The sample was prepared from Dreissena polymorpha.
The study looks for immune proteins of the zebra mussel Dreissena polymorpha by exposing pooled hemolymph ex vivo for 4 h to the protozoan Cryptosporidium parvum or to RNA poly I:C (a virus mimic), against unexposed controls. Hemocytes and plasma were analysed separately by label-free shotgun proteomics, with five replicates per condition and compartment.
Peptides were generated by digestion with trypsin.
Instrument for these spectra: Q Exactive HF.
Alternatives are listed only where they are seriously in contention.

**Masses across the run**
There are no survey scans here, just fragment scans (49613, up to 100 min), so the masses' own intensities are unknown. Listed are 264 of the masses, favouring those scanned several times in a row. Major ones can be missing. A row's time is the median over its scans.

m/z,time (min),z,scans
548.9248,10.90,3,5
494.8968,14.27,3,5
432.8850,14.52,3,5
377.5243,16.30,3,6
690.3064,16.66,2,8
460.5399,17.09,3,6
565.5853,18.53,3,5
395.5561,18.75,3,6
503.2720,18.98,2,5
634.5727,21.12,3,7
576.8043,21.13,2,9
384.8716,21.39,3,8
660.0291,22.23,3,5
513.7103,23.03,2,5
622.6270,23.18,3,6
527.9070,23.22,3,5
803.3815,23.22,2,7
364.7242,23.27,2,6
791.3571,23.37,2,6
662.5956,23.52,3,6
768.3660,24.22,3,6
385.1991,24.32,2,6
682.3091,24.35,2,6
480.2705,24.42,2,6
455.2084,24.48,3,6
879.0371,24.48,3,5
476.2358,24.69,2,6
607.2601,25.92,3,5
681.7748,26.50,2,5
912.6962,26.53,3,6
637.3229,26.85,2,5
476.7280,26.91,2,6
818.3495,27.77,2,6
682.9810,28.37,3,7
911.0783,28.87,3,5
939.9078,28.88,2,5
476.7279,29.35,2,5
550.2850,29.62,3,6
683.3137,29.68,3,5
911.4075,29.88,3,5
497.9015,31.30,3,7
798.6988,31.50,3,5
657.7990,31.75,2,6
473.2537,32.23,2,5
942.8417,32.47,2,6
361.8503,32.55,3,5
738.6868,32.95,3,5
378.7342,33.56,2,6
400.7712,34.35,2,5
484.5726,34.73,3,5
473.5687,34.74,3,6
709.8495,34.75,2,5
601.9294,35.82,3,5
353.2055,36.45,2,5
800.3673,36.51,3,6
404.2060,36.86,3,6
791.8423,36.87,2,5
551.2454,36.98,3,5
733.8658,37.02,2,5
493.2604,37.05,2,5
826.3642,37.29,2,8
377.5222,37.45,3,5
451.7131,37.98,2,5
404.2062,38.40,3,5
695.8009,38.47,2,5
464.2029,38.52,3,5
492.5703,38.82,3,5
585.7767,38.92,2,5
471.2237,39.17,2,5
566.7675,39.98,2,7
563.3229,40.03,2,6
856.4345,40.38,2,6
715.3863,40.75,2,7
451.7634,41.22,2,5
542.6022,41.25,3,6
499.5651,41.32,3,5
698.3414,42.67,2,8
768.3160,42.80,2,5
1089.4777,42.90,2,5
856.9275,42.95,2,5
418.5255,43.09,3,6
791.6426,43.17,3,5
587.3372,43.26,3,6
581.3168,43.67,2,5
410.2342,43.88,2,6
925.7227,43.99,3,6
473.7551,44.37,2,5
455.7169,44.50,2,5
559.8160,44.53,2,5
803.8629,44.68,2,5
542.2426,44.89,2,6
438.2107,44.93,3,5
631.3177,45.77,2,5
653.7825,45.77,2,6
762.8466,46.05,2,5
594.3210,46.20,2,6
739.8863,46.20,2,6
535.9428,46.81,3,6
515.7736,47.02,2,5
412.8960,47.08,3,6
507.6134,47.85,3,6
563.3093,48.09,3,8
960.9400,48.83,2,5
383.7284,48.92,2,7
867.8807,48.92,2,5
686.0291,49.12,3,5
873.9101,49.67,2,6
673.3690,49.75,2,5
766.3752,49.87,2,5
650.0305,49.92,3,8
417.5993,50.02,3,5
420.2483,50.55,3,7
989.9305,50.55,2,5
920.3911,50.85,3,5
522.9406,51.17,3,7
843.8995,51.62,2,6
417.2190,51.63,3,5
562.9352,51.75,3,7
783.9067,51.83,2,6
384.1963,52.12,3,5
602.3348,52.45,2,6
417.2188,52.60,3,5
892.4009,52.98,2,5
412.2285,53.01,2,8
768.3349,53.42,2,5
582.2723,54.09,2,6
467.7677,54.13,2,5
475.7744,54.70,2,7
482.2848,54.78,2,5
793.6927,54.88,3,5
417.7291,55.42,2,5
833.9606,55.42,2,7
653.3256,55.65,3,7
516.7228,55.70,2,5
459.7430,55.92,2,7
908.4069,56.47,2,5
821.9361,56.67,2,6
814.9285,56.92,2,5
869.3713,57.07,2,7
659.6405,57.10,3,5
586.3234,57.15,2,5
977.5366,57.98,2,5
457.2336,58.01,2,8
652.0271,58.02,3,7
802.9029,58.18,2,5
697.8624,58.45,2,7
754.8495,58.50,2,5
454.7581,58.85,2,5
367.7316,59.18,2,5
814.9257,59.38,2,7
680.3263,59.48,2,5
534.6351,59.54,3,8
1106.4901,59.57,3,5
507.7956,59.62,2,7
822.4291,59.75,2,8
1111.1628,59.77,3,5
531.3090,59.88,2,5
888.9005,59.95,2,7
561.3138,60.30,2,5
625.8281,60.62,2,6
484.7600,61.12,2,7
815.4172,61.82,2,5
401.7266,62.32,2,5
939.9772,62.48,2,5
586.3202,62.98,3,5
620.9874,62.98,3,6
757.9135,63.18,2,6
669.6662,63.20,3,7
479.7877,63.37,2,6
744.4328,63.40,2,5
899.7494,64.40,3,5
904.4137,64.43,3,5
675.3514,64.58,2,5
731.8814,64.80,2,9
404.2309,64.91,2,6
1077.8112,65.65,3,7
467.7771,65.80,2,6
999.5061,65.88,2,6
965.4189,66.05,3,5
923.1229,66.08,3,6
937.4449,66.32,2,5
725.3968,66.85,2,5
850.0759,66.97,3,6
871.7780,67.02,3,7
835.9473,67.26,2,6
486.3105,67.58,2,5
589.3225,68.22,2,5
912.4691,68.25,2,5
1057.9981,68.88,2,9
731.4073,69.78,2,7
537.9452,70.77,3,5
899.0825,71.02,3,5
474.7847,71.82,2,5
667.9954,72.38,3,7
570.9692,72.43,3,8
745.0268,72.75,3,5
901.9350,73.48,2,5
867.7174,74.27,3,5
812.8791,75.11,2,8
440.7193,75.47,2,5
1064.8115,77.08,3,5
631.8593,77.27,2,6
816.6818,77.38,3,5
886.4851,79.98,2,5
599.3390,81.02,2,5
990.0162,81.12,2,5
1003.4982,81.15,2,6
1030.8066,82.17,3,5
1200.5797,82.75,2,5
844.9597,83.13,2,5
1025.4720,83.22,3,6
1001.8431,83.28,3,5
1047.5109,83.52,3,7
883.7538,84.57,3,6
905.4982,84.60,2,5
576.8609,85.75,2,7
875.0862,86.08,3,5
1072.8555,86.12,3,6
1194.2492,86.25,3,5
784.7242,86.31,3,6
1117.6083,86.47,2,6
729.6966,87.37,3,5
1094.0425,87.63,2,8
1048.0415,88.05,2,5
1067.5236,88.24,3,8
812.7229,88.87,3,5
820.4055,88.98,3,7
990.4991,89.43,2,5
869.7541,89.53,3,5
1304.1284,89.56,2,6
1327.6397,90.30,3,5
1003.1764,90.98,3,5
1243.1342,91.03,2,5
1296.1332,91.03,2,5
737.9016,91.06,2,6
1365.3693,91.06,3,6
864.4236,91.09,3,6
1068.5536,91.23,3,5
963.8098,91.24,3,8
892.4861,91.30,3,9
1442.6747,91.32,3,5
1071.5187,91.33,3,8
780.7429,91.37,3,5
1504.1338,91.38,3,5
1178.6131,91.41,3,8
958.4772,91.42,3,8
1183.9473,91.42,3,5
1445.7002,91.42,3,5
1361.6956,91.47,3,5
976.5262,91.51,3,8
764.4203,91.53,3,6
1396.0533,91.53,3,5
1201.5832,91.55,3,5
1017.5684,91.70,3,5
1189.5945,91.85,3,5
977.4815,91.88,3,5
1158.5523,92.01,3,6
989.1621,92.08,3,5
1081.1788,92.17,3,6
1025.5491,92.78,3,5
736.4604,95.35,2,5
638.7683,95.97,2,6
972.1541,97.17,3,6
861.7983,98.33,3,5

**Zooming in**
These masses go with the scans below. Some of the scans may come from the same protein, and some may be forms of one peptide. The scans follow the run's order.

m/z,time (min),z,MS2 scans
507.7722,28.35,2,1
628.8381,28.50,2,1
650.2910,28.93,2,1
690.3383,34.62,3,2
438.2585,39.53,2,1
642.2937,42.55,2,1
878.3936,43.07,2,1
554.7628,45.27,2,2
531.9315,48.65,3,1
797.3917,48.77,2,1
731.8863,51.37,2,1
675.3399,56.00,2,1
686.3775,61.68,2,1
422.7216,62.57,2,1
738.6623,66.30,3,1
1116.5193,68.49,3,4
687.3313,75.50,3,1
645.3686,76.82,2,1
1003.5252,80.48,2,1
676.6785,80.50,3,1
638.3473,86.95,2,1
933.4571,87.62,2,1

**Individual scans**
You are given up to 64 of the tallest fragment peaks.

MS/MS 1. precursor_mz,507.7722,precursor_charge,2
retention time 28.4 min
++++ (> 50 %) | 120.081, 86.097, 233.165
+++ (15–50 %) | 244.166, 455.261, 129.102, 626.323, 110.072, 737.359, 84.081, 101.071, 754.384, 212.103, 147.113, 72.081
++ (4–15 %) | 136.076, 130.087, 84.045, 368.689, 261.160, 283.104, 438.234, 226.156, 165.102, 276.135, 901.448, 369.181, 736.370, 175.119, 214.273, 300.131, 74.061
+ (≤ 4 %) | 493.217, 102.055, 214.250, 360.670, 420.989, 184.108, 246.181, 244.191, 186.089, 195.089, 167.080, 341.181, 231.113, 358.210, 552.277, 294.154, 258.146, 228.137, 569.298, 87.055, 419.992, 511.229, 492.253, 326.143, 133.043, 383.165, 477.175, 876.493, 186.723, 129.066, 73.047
Best candidate: LFQGNPNPK (99%)
Protein: Ig-like domain-containing protein (DPMN_144864, A0A9D4F2V6)
Assigned peaks: 147.113 = y1 | 244.166 = y2 | 358.210 = y3 | 455.261 = y4 | 228.137 = y4^2+ | 569.298 = y5 | 626.323 = y6 | 754.384 = y7 | 901.448 = y8 | 261.160 = b2 | 129.102 = y1-H2O | 130.087 = y1-NH3 | 226.156 = y2-H2O | 341.181 = y3-NH3 | 438.234 = y4-NH3 | 552.277 = y5-NH3 | 737.359 = y7-NH3 | 369.181 = y7-NH3^2+ | 233.165 = a2 | 184.108 = internal-NP-CO | 186.089 = internal-QG | 212.103 = internal-NP | 276.135 = internal-FQ | 300.131 = internal-QGN | 326.143 = internal-NPN | 383.165 = internal-GNPN | 84.045 = Imm-Q-NH3 | 84.081 = Imm-K-NH3 | 86.097 = Imm-L/I | 87.055 = Imm-N | 101.071 = Imm-Q | 120.081 = Imm-F

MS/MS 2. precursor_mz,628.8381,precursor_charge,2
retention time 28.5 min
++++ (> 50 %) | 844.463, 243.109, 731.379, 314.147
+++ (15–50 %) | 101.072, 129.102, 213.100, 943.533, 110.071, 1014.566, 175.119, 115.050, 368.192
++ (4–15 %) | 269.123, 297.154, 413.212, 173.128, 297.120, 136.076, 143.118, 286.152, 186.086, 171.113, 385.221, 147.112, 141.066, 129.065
Best candidate: GGQAVITNQNVR (99%)
Protein: Ig-like domain-containing protein (DPMN_144864, A0A9D4F2V6)
Assigned peaks: 175.119 = y1 | 731.379 = y6 | 844.463 = y7 | 943.533 = y8 | 1014.566 = y9 | 115.050 = b2 | 243.109 = b3 | 314.147 = b4 | 413.212 = b5 | 297.120 = b4-NH3 | 286.152 = a4 | 385.221 = a5 | 143.118 = internal-AV-CO | 171.113 = internal-AV | 186.086 = internal-GQ | 101.072 = Imm-Q

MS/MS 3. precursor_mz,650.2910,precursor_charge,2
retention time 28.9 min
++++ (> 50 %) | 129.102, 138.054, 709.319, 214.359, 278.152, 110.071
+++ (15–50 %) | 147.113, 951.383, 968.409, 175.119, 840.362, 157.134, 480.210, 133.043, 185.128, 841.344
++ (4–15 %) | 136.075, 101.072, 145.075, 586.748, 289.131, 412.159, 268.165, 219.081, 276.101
Best candidate: IAM[+15.9949]QMTQSDMK (99%)
Protein: Uncharacterized protein (DPMN_032664, A0A9D4M2A8)
Assigned peaks: 147.113 = y1 | 278.152 = y2 | 480.210 = y4 | 709.319 = y6 | 840.362 = y7 | 968.409 = y8 | 185.128 = b2 | 129.102 = y1-H2O | 951.383 = y8-NH3 | 268.165 = b3-CH4SO | 157.134 = a2 | 219.081 = internal-AM[+15.9949] | 276.101 = internal-M[+15.9949]Q | 101.072 = Imm-Q

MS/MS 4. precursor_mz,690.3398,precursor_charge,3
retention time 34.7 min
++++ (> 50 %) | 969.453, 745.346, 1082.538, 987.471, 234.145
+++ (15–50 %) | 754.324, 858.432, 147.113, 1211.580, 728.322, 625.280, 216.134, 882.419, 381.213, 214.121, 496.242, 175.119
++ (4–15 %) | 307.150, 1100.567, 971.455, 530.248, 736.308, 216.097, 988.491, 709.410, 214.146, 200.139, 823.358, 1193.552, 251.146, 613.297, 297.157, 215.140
Best candidate: KGESQTNIEISKEEDFSK (99%)
Protein: T-complex protein 1 subunit gamma (DPMN_107594, A0A9D4K767)
Assigned peaks: 147.113 = y1 | 234.145 = y2 | 381.213 = y3 | 496.242 = y4 | 625.280 = y5 | 754.324 = y6 | 882.419 = y7 | 969.453 = y8 | 1082.538 = y9 | 1211.580 = y10 | 745.346 = b7 | 858.432 = b8 | 987.471 = b9 | 1100.567 = b10 | 216.134 = y2-H2O | 736.308 = y6-H2O | 297.157 = b3-H2O | 613.297 = b6-H2O | 307.150 = b6-H2O^2+ | 728.322 = b7-NH3 | 216.097 = internal-SQ

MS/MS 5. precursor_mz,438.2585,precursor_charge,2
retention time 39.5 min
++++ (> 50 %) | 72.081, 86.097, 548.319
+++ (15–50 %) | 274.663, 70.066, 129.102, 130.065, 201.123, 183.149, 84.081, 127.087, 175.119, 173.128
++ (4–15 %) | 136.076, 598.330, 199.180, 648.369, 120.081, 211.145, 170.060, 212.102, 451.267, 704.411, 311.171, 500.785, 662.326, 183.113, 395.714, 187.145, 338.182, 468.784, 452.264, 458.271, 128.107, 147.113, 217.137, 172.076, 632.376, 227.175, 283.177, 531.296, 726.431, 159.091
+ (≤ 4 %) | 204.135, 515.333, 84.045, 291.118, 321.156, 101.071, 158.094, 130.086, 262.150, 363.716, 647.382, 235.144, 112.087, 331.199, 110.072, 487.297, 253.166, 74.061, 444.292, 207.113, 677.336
Best candidate: unidentified

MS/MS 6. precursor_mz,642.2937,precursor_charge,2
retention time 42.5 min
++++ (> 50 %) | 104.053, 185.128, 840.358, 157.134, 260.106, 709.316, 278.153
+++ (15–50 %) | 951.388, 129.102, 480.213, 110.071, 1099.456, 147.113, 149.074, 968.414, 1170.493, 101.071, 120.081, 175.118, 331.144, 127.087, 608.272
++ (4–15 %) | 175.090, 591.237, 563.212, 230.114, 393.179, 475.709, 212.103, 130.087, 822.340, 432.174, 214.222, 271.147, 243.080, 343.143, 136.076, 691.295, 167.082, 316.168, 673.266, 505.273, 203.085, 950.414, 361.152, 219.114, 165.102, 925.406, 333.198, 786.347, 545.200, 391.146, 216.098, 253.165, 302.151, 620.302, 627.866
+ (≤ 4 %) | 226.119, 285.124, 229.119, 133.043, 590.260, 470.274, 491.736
Relative to scan 3, the neutral mass is about 15.99 Da lighter. The peaks in common include that scan's b2, y1, y2, y4, y6, y7 and y8.
Best candidate: IAMQMTQSDMK (99%)
Protein: Uncharacterized protein (DPMN_032664, A0A9D4M2A8)
Assigned peaks: 147.113 = y1 | 278.153 = y2 | 393.179 = y3 | 480.213 = y4 | 608.272 = y5 | 709.316 = y6 | 840.358 = y7 | 968.414 = y8 | 1099.456 = y9 | 1170.493 = y10 | 185.128 = b2 | 316.168 = b3 | 129.102 = y1-H2O | 130.087 = y1-NH3 | 590.260 = y5-H2O | 591.237 = y5-NH3 | 822.340 = y7-H2O | 950.414 = y8-H2O | 951.388 = y8-NH3 | 475.709 = y8-H2O^2+ | 157.134 = a2 | 175.090 = internal-AM-CO | 203.085 = internal-AM | 212.103 = internal-TQ-H2O | 216.098 = internal-QS | 230.114 = internal-TQ | 260.106 = internal-MQ | 331.144 = internal-AMQ | 343.143 = internal-QMT-H2O | 361.152 = internal-QMT | 391.146 = internal-MQM | 432.174 = internal-TQSD | 101.071 = Imm-Q | 104.053 = Imm-M

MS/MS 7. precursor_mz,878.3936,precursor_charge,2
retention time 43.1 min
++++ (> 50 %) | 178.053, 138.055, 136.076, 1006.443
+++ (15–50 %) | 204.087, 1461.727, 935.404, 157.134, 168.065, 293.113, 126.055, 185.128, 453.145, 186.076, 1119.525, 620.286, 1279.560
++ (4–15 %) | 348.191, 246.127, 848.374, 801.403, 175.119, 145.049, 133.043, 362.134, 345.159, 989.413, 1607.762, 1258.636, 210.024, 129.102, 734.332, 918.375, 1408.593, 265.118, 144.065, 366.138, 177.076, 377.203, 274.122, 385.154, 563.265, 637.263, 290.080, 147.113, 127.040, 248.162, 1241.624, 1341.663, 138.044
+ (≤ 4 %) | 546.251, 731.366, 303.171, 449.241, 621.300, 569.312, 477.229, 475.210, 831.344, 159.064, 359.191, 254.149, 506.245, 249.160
Best candidate: AIYEC[+57.0215]IASNNGGEETK (99%)
Protein: Ig-like domain-containing protein (DPMN_144864, A0A9D4F2V6)
Assigned peaks: 147.113 = y1 | 248.162 = y2 | 377.203 = y3 | 506.245 = y4 | 563.265 = y5 | 620.286 = y6 | 734.332 = y7 | 848.374 = y8 | 935.404 = y9 | 1006.443 = y10 | 1119.525 = y11 | 1279.560 = y12 | 1408.593 = y13 | 185.128 = b2 | 348.191 = b3 | 477.229 = b4 | 637.263 = b5 | 129.102 = y1-H2O | 359.191 = y3-H2O | 831.344 = y8-NH3 | 918.375 = y9-NH3 | 989.413 = y10-NH3 | 157.134 = a2 | 449.241 = a4 | 345.159 = internal-C[+57.0215]IA | 453.145 = internal-YEC[+57.0215] | 133.043 = Imm-C(cam) | 136.076 = Imm-Y

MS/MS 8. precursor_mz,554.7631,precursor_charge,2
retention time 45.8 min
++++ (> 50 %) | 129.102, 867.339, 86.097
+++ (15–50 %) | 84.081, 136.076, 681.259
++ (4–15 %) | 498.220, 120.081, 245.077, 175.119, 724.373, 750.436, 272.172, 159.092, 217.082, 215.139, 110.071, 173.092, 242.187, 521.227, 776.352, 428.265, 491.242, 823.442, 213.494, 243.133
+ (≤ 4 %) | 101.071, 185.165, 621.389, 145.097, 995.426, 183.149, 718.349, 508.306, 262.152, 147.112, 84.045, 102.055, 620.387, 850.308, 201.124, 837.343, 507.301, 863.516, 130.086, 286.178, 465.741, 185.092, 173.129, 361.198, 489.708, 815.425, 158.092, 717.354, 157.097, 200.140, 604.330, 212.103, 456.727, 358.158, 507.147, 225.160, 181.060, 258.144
Best candidate: IKWC[+57.0215]C[+57.0215]WR (99%)
Protein: Uncharacterized protein (DPMN_119122, A0A9D4GIP1)
Assigned peaks: 175.119 = y1 | 361.198 = y2 | 521.227 = y3 | 681.259 = y4 | 867.339 = y5 | 995.426 = y6 | 498.220 = y6^2+ | 242.187 = b2 | 428.265 = b3 | 158.092 = y1-NH3 | 850.308 = y5-NH3 | 489.708 = y6-NH3^2+ | 225.160 = b2-NH3 | 507.147 = internal-WC[+57.0215]C[+57.0215] | 84.081 = Imm-K-NH3 | 86.097 = Imm-L/I | 159.092 = Imm-W

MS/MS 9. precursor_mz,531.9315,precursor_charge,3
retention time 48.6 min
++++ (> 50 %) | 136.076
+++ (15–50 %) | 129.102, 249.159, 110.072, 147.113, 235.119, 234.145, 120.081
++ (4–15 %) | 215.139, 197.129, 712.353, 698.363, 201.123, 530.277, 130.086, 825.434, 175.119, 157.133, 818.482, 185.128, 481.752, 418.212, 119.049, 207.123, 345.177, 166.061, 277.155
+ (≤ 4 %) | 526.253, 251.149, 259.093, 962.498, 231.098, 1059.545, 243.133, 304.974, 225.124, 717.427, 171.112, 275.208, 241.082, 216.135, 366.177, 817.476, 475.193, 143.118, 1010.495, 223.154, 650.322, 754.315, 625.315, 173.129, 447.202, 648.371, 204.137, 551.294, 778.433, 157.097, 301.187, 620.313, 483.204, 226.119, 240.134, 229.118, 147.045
Best candidate: YIEEPHISVYESK (99%)
Protein: Ig-like domain-containing protein (DPMN_144864, A0A9D4F2V6)
Assigned peaks: 147.113 = y1 | 234.145 = y2 | 526.253 = y4 | 625.315 = y5 | 712.353 = y6 | 825.434 = y7 | 962.498 = y8 | 481.752 = y8^2+ | 1059.545 = y9 | 530.277 = y9^2+ | 277.155 = b2 | 129.102 = y1-H2O | 130.086 = y1-NH3 | 216.135 = y2-H2O | 345.177 = y3-H2O | 650.322 = y11-H2O^2+ | 249.159 = a2 | 173.129 = internal-IS-CO | 201.123 = internal-IS | 207.123 = internal-PH-CO | 215.139 = internal-IE-CO | 223.154 = internal-HI-CO | 225.124 = internal-IE-H2O | 231.098 = internal-EE-CO | 235.119 = internal-PH | 241.082 = internal-EE-H2O | 243.133 = internal-IE | 251.149 = internal-HI | 259.093 = internal-EE | 110.072 = Imm-H | 136.076 = Imm-Y

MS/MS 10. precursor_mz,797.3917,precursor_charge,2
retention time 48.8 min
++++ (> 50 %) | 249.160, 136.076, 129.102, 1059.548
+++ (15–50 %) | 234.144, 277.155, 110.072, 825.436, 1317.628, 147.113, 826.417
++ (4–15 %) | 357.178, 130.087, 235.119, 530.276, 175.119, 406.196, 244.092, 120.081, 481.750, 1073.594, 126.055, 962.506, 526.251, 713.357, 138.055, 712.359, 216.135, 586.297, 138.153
The same neutral mass as scan 9, in a different charge state and at about the same time. The peaks in common include that scan's y1, y2, y4, y6, y7, y8^2+, y9 and y9^2+.
Best candidate: YIEEPHISVYESK (99%)
Protein: Ig-like domain-containing protein (DPMN_144864, A0A9D4F2V6)
Assigned peaks: 147.113 = y1 | 234.144 = y2 | 526.251 = y4 | 712.359 = y6 | 825.436 = y7 | 481.750 = y8^2+ | 1059.548 = y9 | 530.276 = y9^2+ | 1317.628 = y11 | 277.155 = b2 | 406.196 = b3 | 129.102 = y1-H2O | 130.087 = y1-NH3 | 216.135 = y2-H2O | 249.160 = a2 | 235.119 = internal-PH | 110.072 = Imm-H | 136.076 = Imm-Y

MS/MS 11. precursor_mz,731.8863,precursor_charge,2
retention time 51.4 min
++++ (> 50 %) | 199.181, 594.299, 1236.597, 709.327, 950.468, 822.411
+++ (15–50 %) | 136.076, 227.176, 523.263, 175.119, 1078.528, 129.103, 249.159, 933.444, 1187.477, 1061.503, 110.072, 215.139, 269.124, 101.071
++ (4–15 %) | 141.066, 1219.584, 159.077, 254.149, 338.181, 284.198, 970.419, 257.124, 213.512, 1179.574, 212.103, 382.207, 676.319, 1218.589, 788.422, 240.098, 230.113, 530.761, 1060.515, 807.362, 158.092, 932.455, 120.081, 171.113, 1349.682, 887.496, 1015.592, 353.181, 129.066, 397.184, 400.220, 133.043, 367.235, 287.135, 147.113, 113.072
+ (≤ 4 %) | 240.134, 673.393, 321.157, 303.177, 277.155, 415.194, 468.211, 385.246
Best candidate: ILGTQQLDAGQYR (99%)
Protein: Ig-like domain-containing protein (DPMN_144864, A0A9D4F2V6)
Assigned peaks: 175.119 = y1 | 338.181 = y2 | 523.263 = y4 | 594.299 = y5 | 709.327 = y6 | 822.411 = y7 | 950.468 = y8 | 1078.528 = y9 | 1179.574 = y10 | 1236.597 = y11 | 1349.682 = y12 | 227.176 = b2 | 284.198 = b3 | 385.246 = b4 | 158.092 = y1-NH3 | 321.157 = y2-NH3 | 932.455 = y8-H2O | 933.444 = y8-NH3 | 1060.515 = y9-H2O | 1061.503 = y9-NH3 | 530.761 = y9-H2O^2+ | 1218.589 = y11-H2O | 367.235 = b4-H2O | 199.181 = a2 | 129.066 = internal-AG | 141.066 = internal-GT-H2O | 159.077 = internal-GT | 171.113 = internal-LG | 212.103 = internal-TQ-H2O | 230.113 = internal-TQ | 257.124 = internal-QQ | 269.124 = internal-GTQ-H2O | 287.135 = internal-GTQ | 400.220 = internal-LGTQ | 415.194 = internal-GTQQ | 101.071 = Imm-Q | 136.076 = Imm-Y | 1219.584 = y11-H2O iso1

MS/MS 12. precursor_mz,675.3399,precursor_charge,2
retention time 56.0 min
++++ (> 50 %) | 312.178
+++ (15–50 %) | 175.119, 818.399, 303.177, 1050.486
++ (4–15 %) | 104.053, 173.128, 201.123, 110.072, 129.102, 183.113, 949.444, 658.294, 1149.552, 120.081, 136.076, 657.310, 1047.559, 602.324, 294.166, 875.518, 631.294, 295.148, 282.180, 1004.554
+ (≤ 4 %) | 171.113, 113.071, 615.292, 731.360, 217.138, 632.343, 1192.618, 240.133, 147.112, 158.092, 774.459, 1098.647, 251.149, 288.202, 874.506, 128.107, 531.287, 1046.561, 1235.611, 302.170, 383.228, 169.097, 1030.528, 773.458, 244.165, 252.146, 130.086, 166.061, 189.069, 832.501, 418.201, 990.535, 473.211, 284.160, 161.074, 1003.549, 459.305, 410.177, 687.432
Best candidate: VTVTMSEALDGAR (99%)
Protein: Ig-like domain-containing protein (DPMN_144091, A0A9D4GHN1)
Assigned peaks: 175.119 = y1 | 303.177 = y3 | 418.201 = y4 | 531.287 = y5 | 602.324 = y6 | 731.360 = y7 | 818.399 = y8 | 949.444 = y9 | 1050.486 = y10 | 1149.552 = y11 | 201.123 = b2 | 158.092 = y1-NH3 | 183.113 = b2-H2O | 282.180 = b3-H2O | 383.228 = b4-H2O | 173.128 = a2 | 284.160 = internal-TVT-H2O | 302.170 = internal-TVT | 104.053 = Imm-M

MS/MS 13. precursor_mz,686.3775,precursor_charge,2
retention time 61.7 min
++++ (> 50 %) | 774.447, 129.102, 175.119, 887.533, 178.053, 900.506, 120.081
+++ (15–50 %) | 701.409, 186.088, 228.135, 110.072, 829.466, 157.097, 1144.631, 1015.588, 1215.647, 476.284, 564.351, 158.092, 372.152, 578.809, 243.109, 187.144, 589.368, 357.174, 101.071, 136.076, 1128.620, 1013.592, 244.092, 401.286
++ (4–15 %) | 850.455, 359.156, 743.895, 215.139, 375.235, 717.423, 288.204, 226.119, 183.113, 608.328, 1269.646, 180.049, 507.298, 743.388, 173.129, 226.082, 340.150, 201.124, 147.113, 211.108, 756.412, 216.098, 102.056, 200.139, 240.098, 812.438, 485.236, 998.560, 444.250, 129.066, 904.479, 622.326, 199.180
Best candidate: GVSDLAQHYLIR (90%)
Protein: T-complex protein 1 subunit gamma (DPMN_107594, A0A9D4K767)
Assigned peaks: 175.119 = y1 | 288.204 = y2 | 401.286 = y3 | 564.351 = y4 | 701.409 = y5 | 829.466 = y6 | 900.506 = y7 | 1013.592 = y8 | 507.298 = y8^2+ | 1128.620 = y9 | 1215.647 = y10 | 608.328 = y10^2+ | 157.097 = b2 | 359.156 = b4 | 158.092 = y1-NH3 | 812.438 = y6-NH3 | 226.119 = b3-H2O | 129.102 = a2 | 101.071 = Imm-Q | 110.072 = Imm-H | 136.076 = Imm-Y

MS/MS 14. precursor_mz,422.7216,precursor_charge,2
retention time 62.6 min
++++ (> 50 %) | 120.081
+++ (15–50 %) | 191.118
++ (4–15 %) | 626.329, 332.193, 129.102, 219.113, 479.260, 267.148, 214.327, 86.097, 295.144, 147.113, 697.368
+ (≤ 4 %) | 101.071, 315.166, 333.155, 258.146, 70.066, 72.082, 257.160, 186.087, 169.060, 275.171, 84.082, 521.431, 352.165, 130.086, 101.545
Best candidate: FAFFGQK (99%)
Protein: EF-hand domain-containing protein (DPMN_061345, A0A9D4HJ55)
Assigned peaks: 147.113 = y1 | 275.171 = y2 | 332.193 = y3 | 479.260 = y4 | 626.329 = y5 | 697.368 = y6 | 219.113 = b2 | 129.102 = y1-H2O | 130.086 = y1-NH3 | 257.160 = y2-H2O | 258.146 = y2-NH3 | 315.166 = y3-NH3 | 191.118 = a2 | 186.087 = internal-GQ | 267.148 = internal-FF-CO | 295.144 = internal-FF | 333.155 = internal-FGQ | 352.165 = internal-FFG | 84.082 = Imm-K-NH3 | 101.071 = Imm-Q | 120.081 = Imm-F

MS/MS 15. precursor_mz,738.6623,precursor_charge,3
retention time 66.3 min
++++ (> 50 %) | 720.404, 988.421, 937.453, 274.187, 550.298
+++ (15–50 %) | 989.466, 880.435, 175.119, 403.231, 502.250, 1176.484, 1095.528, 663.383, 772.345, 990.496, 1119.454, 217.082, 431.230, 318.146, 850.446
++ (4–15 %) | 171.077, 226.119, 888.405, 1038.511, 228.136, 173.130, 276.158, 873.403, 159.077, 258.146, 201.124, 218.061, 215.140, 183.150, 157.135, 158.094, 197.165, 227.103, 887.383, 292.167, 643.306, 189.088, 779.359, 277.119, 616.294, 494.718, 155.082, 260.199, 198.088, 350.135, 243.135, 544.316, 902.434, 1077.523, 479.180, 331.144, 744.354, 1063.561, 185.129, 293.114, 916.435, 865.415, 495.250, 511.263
Best candidate: TDELREEDMGTGC[+57.0215]GLFEVR (99%)
Protein: T-complex protein 1 subunit gamma (DPMN_107594, A0A9D4K767)
Assigned peaks: 175.119 = y1 | 274.187 = y2 | 403.231 = y3 | 550.298 = y4 | 663.383 = y5 | 720.404 = y6 | 880.435 = y7 | 937.453 = y8 | 1038.511 = y9 | 1095.528 = y10 | 217.082 = b2 | 744.354 = b6 | 873.403 = b7 | 988.421 = b8 | 494.718 = b8^2+ | 1119.454 = b9 | 1176.484 = b10 | 158.094 = y1-NH3 | 1077.523 = y10-H2O | 189.088 = a2 | 159.077 = internal-GT | 215.140 = internal-EL-CO | 218.061 = internal-GC[+57.0215] | 243.135 = internal-EL | 277.119 = internal-FE | 331.144 = internal-C[+57.0215]GL

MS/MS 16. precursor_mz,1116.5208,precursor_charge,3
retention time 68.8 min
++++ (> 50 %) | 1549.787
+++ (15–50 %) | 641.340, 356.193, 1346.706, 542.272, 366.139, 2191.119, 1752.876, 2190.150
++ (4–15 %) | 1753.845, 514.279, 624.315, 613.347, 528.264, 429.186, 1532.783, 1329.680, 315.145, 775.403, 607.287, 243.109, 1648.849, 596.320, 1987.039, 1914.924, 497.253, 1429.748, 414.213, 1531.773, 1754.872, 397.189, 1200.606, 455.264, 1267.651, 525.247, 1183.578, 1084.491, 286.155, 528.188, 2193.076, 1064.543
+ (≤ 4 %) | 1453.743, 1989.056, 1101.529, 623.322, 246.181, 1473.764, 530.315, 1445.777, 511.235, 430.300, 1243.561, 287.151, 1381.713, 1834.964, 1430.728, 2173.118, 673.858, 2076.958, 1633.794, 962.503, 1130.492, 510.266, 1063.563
Best candidate: no peptide assigned

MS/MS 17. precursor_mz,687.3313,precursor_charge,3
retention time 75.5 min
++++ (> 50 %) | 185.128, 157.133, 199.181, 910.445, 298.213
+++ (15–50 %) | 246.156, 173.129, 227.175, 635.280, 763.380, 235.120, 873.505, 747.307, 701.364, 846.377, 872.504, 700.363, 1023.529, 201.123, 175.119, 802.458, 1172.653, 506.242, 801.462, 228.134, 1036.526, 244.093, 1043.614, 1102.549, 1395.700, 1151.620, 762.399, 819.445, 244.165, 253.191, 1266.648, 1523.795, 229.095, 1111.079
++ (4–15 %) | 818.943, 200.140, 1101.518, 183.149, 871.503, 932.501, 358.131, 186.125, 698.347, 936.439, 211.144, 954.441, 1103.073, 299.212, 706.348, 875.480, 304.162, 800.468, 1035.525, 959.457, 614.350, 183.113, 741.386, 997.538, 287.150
Best candidate: KIGDEYFTFLVNC[+57.0215]DNPK (90%)
Protein: T-complex protein 1 subunit gamma (DPMN_107594, A0A9D4K767)
Assigned peaks: 244.165 = y2 | 747.307 = y6 | 846.377 = y7 | 959.457 = y8 | 299.212 = b3 | 706.348 = b6 | 954.441 = b8 | 1101.518 = b9 | 936.439 = b8-H2O

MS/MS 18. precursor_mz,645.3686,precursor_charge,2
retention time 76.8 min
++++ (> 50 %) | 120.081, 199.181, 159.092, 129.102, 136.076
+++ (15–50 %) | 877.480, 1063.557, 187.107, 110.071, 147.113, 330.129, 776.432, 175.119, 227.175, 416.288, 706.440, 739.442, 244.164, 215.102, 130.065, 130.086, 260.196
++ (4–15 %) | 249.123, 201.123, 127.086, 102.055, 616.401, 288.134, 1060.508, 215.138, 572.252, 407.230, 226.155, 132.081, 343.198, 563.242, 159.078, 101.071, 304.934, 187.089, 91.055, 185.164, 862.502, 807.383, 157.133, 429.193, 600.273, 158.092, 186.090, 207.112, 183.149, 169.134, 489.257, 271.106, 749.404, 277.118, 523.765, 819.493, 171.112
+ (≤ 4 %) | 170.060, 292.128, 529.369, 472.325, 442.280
Best candidate: IIWTC[+57.0215]SLGVLK (99%)
Protein: Amine oxidase domain-containing protein (DPMN_059811, A0A9D4C4L8)
Assigned peaks: 147.113 = y1 | 260.196 = y2 | 416.288 = y4 | 529.369 = y5 | 616.401 = y6 | 776.432 = y7 | 877.480 = y8 | 1063.557 = y9 | 227.175 = b2 | 129.102 = y1-H2O | 130.086 = y1-NH3 | 523.765 = y9-NH3^2+ | 199.181 = a2 | 159.092 = Imm-W

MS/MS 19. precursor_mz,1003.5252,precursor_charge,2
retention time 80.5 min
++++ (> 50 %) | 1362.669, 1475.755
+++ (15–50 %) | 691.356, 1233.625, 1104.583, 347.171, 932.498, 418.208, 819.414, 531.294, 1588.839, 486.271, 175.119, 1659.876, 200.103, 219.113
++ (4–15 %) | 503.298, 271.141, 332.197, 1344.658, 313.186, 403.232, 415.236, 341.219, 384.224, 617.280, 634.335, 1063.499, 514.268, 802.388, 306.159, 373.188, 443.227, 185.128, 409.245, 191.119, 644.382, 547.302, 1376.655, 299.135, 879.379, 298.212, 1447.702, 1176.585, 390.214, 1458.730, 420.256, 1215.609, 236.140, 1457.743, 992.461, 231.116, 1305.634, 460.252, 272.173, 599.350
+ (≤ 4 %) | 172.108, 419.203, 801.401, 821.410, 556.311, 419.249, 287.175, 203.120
Best candidate: FAQALIEETALQGSQLMR (99%)
Protein: Netrin module non-TIMP type domain-containing protein (DPMN_128573, A0A9D4H470)
Assigned peaks: 175.119 = y1 | 306.159 = y2 | 547.302 = y4 | 634.335 = y5 | 691.356 = y6 | 819.414 = y7 | 932.498 = y8 | 1104.583 = y10 | 1233.625 = y11 | 1362.669 = y12 | 1475.755 = y13 | 1588.839 = y14 | 1659.876 = y15 | 219.113 = b2 | 347.171 = b3 | 418.208 = b4 | 531.294 = b5 | 644.382 = b6 | 801.401 = y7-H2O | 802.388 = y7-NH3 | 1215.609 = y11-H2O | 1344.658 = y12-H2O | 1457.743 = y13-H2O | 1458.730 = y13-NH3 | 514.268 = b5-NH3 | 191.119 = a2 | 390.214 = a4 | 503.298 = a5 | 172.108 = internal-AQ-CO | 185.128 = internal-AL | 200.103 = internal-AQ | 271.141 = internal-AQA | 298.212 = internal-ALI | 313.186 = internal-QAL | 373.188 = internal-QLM | 384.224 = internal-AQAL
Probably mixed in: MVVTGAAAEIALFDAC[+57.0215]NPR (2+, m/z 1003.49): 231.116 = b2 | 272.173 = y2 | 617.280 = y5 | 879.379 = y7 | 992.461 = y8 | 1063.499 = y9 | 1176.585 = y10 | 1305.634 = y11 | 1376.655 = y12 | 1447.702 = y13

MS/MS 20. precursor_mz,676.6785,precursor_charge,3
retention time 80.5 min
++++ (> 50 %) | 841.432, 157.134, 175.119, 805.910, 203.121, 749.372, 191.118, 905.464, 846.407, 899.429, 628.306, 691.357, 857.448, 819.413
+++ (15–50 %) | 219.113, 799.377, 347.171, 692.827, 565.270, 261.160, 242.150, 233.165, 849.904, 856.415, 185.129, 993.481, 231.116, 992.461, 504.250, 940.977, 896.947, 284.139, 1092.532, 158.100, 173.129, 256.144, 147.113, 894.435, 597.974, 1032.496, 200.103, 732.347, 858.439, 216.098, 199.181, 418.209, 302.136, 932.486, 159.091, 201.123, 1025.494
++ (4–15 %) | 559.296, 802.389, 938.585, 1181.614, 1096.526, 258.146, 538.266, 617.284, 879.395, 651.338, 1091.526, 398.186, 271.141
Compared with scan 19, the neutral mass is about 21.98 Da heavier. Shared peaks include scan 19's b2, b3, b4, y1, y6, y7 and y8.
Best candidate: FAQALIEETALQGSQLMR with a sodium ion in place of a proton (+21.982 Da) (unlocalised) (90%)
Protein: Netrin module non-TIMP type domain-containing protein (DPMN_128573, A0A9D4H470)
Assigned peaks: 175.119 = y1 | 691.357 = y6 | 819.413 = y7 | 932.486 = y8 | 628.306 = y11^2+ | 692.827 = y12^2+ | 749.372 = y13^2+ | 805.910 = y14^2+ | 841.432 = y15^2+ | 905.464 = y16^2+ | 940.977 = y17^2+ | 219.113 = b2 | 347.171 = b3 | 418.209 = b4 | 1025.494 = b9 | 1096.526 = b10 | 802.389 = y7-NH3 | 896.947 = y16-NH3^2+ | 191.118 = a2 | 157.134 = internal-AL-CO | 185.129 = internal-AL | 200.103 = internal-AQ | 216.098 = internal-SQ | 242.150 = internal-LQ | 271.141 = internal-AQA

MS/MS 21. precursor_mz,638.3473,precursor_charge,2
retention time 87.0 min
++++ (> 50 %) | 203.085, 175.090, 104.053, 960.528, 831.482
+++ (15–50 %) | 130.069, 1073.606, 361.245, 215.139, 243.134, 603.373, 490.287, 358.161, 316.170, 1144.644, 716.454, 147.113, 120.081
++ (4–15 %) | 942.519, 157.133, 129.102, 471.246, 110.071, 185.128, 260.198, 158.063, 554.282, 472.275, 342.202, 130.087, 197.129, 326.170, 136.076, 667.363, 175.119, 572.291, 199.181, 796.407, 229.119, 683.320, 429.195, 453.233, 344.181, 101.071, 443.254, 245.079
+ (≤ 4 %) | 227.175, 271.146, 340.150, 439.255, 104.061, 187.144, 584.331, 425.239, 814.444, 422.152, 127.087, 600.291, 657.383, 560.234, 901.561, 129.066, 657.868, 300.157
Best candidate: MALEDLLETLK (99%)
Protein: T-complex protein 1 subunit gamma (DPMN_107594, A0A9D4K767)
Assigned peaks: 147.113 = y1 | 260.198 = y2 | 361.245 = y3 | 490.287 = y4 | 603.373 = y5 | 716.454 = y6 | 831.482 = y7 | 960.528 = y8 | 1073.606 = y9 | 1144.644 = y10 | 203.085 = b2 | 316.170 = b3 | 560.234 = b5 | 129.102 = y1-H2O | 130.087 = y1-NH3 | 472.275 = y4-H2O | 942.519 = y8-H2O | 175.090 = a2 | 157.133 = internal-AL-CO | 185.128 = internal-AL | 187.144 = internal-TL-CO | 197.129 = internal-TL-H2O | 199.181 = internal-LL-CO | 215.139 = internal-TL | 227.175 = internal-LL | 229.119 = internal-DL | 243.134 = internal-LE | 245.079 = internal-ED | 326.170 = internal-LET-H2O | 340.150 = internal-LED-H2O | 342.202 = internal-DLL | 344.181 = internal-LET | 358.161 = internal-LED | 429.195 = internal-ALED | 471.246 = internal-LEDL | 104.053 = Imm-M

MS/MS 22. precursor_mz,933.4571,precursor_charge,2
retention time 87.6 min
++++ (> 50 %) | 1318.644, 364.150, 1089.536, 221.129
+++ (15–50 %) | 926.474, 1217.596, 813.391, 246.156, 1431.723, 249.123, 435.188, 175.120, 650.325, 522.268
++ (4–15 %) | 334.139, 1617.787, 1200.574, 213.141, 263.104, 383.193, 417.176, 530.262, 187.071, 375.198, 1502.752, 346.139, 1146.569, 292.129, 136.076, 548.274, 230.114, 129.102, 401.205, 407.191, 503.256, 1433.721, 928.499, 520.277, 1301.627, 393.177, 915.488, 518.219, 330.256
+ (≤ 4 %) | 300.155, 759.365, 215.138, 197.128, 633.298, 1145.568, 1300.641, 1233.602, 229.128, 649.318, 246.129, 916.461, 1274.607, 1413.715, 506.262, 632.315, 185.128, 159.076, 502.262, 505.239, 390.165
Best candidate: AFDTLTQYLYQFEAR (75%)
Assigned peaks: 175.120 = y1 | 246.156 = y2 | 375.198 = y3 | 522.268 = y4 | 650.325 = y5 | 813.391 = y6 | 926.474 = y7 | 1089.536 = y8 | 1217.596 = y9 | 1318.644 = y10 | 1431.723 = y11 | 334.139 = b3 | 435.188 = b4 | 548.274 = b5 | 649.318 = b6 | 229.128 = y2-NH3 | 505.239 = y4-NH3 | 632.315 = y5-H2O | 633.298 = y5-NH3 | 1200.574 = y9-NH3 | 1300.641 = y10-H2O | 1301.627 = y10-NH3 | 1413.715 = y11-H2O | 417.176 = b4-H2O | 530.262 = b5-H2O | 759.365 = b7-H2O | 407.191 = a4 | 520.277 = a5 | 197.128 = internal-TL-H2O | 215.138 = internal-TL | 230.114 = internal-TQ | 263.104 = internal-FD | 292.129 = internal-QY | 346.139 = internal-FDT-H2O | 364.150 = internal-FDT | 393.177 = internal-TQY | 506.262 = internal-LTQY | 136.076 = Imm-Y

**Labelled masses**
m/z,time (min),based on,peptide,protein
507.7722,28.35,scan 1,LFQGNPNPK,Ig-like domain-containing protein (A0A9D4F2V6)
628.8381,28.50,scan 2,GGQAVITNQNVR,Ig-like domain-containing protein (A0A9D4F2V6)
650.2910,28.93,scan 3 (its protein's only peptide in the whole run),IAM[+15.9949]QMTQSDMK,Uncharacterized protein (A0A9D4M2A8) (rests on one peptide)
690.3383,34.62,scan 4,KGESQTNIEISKEEDFSK,T-complex protein 1 subunit gamma (A0A9D4K767)
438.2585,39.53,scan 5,not assigned,-
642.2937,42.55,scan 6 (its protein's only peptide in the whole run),IAMQMTQSDMK,Uncharacterized protein (A0A9D4M2A8) (rests on one peptide)
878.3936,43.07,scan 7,AIYEC[+57.0215]IASNNGGEETK,Ig-like domain-containing protein (A0A9D4F2V6)
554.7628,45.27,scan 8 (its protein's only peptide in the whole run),IKWC[+57.0215]C[+57.0215]WR,Uncharacterized protein (A0A9D4GIP1) (rests on one peptide)
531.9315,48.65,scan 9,YIEEPHISVYESK,Ig-like domain-containing protein (A0A9D4F2V6)
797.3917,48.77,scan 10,YIEEPHISVYESK,Ig-like domain-containing protein (A0A9D4F2V6)
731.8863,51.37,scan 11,ILGTQQLDAGQYR,Ig-like domain-containing protein (A0A9D4F2V6)
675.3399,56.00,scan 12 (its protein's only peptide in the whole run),VTVTMSEALDGAR,Ig-like domain-containing protein (A0A9D4GHN1) (rests on one peptide)
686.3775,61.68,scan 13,GVSDLAQHYLIR,T-complex protein 1 subunit gamma (A0A9D4K767)
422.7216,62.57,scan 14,FAFFGQK,EF-hand domain-containing protein (A0A9D4HJ55)
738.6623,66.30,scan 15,TDELREEDMGTGC[+57.0215]GLFEVR,T-complex protein 1 subunit gamma (A0A9D4K767)
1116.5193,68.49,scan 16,not assigned,-
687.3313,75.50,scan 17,KIGDEYFTFLVNC[+57.0215]DNPK,T-complex protein 1 subunit gamma (A0A9D4K767)
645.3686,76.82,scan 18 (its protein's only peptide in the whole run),IIWTC[+57.0215]SLGVLK,Amine oxidase domain-containing protein (A0A9D4C4L8) (rests on one peptide)
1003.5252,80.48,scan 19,FAQALIEETALQGSQLMR,Netrin module non-TIMP type domain-containing protein (A0A9D4H470)
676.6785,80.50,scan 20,FAQALIEETALQGSQLMR with a sodium ion in place of a proton (+21.982 Da); the site is not settled,Netrin module non-TIMP type domain-containing protein (A0A9D4H470)
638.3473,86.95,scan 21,MALEDLLETLK,T-complex protein 1 subunit gamma (A0A9D4K767)
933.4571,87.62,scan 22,AFDTLTQYLYQFEAR (uncertain),-

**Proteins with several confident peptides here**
- Scans 1, 2, 7, 9, 10 and 11: 5 peptides of Ig-like domain-containing protein (DPMN_144864, A0A9D4F2V6). These scans cover residues 69-80, 118-130, 178-190, 328-336 and 559-574 of its 607 residues.
- Scans 4, 13, 15, 17 and 21: 5 peptides of T-complex protein 1 subunit gamma (DPMN_107594, A0A9D4K767). These scans cover residues 127-137, 249-266, 295-306 and 335-370 of its 554 residues.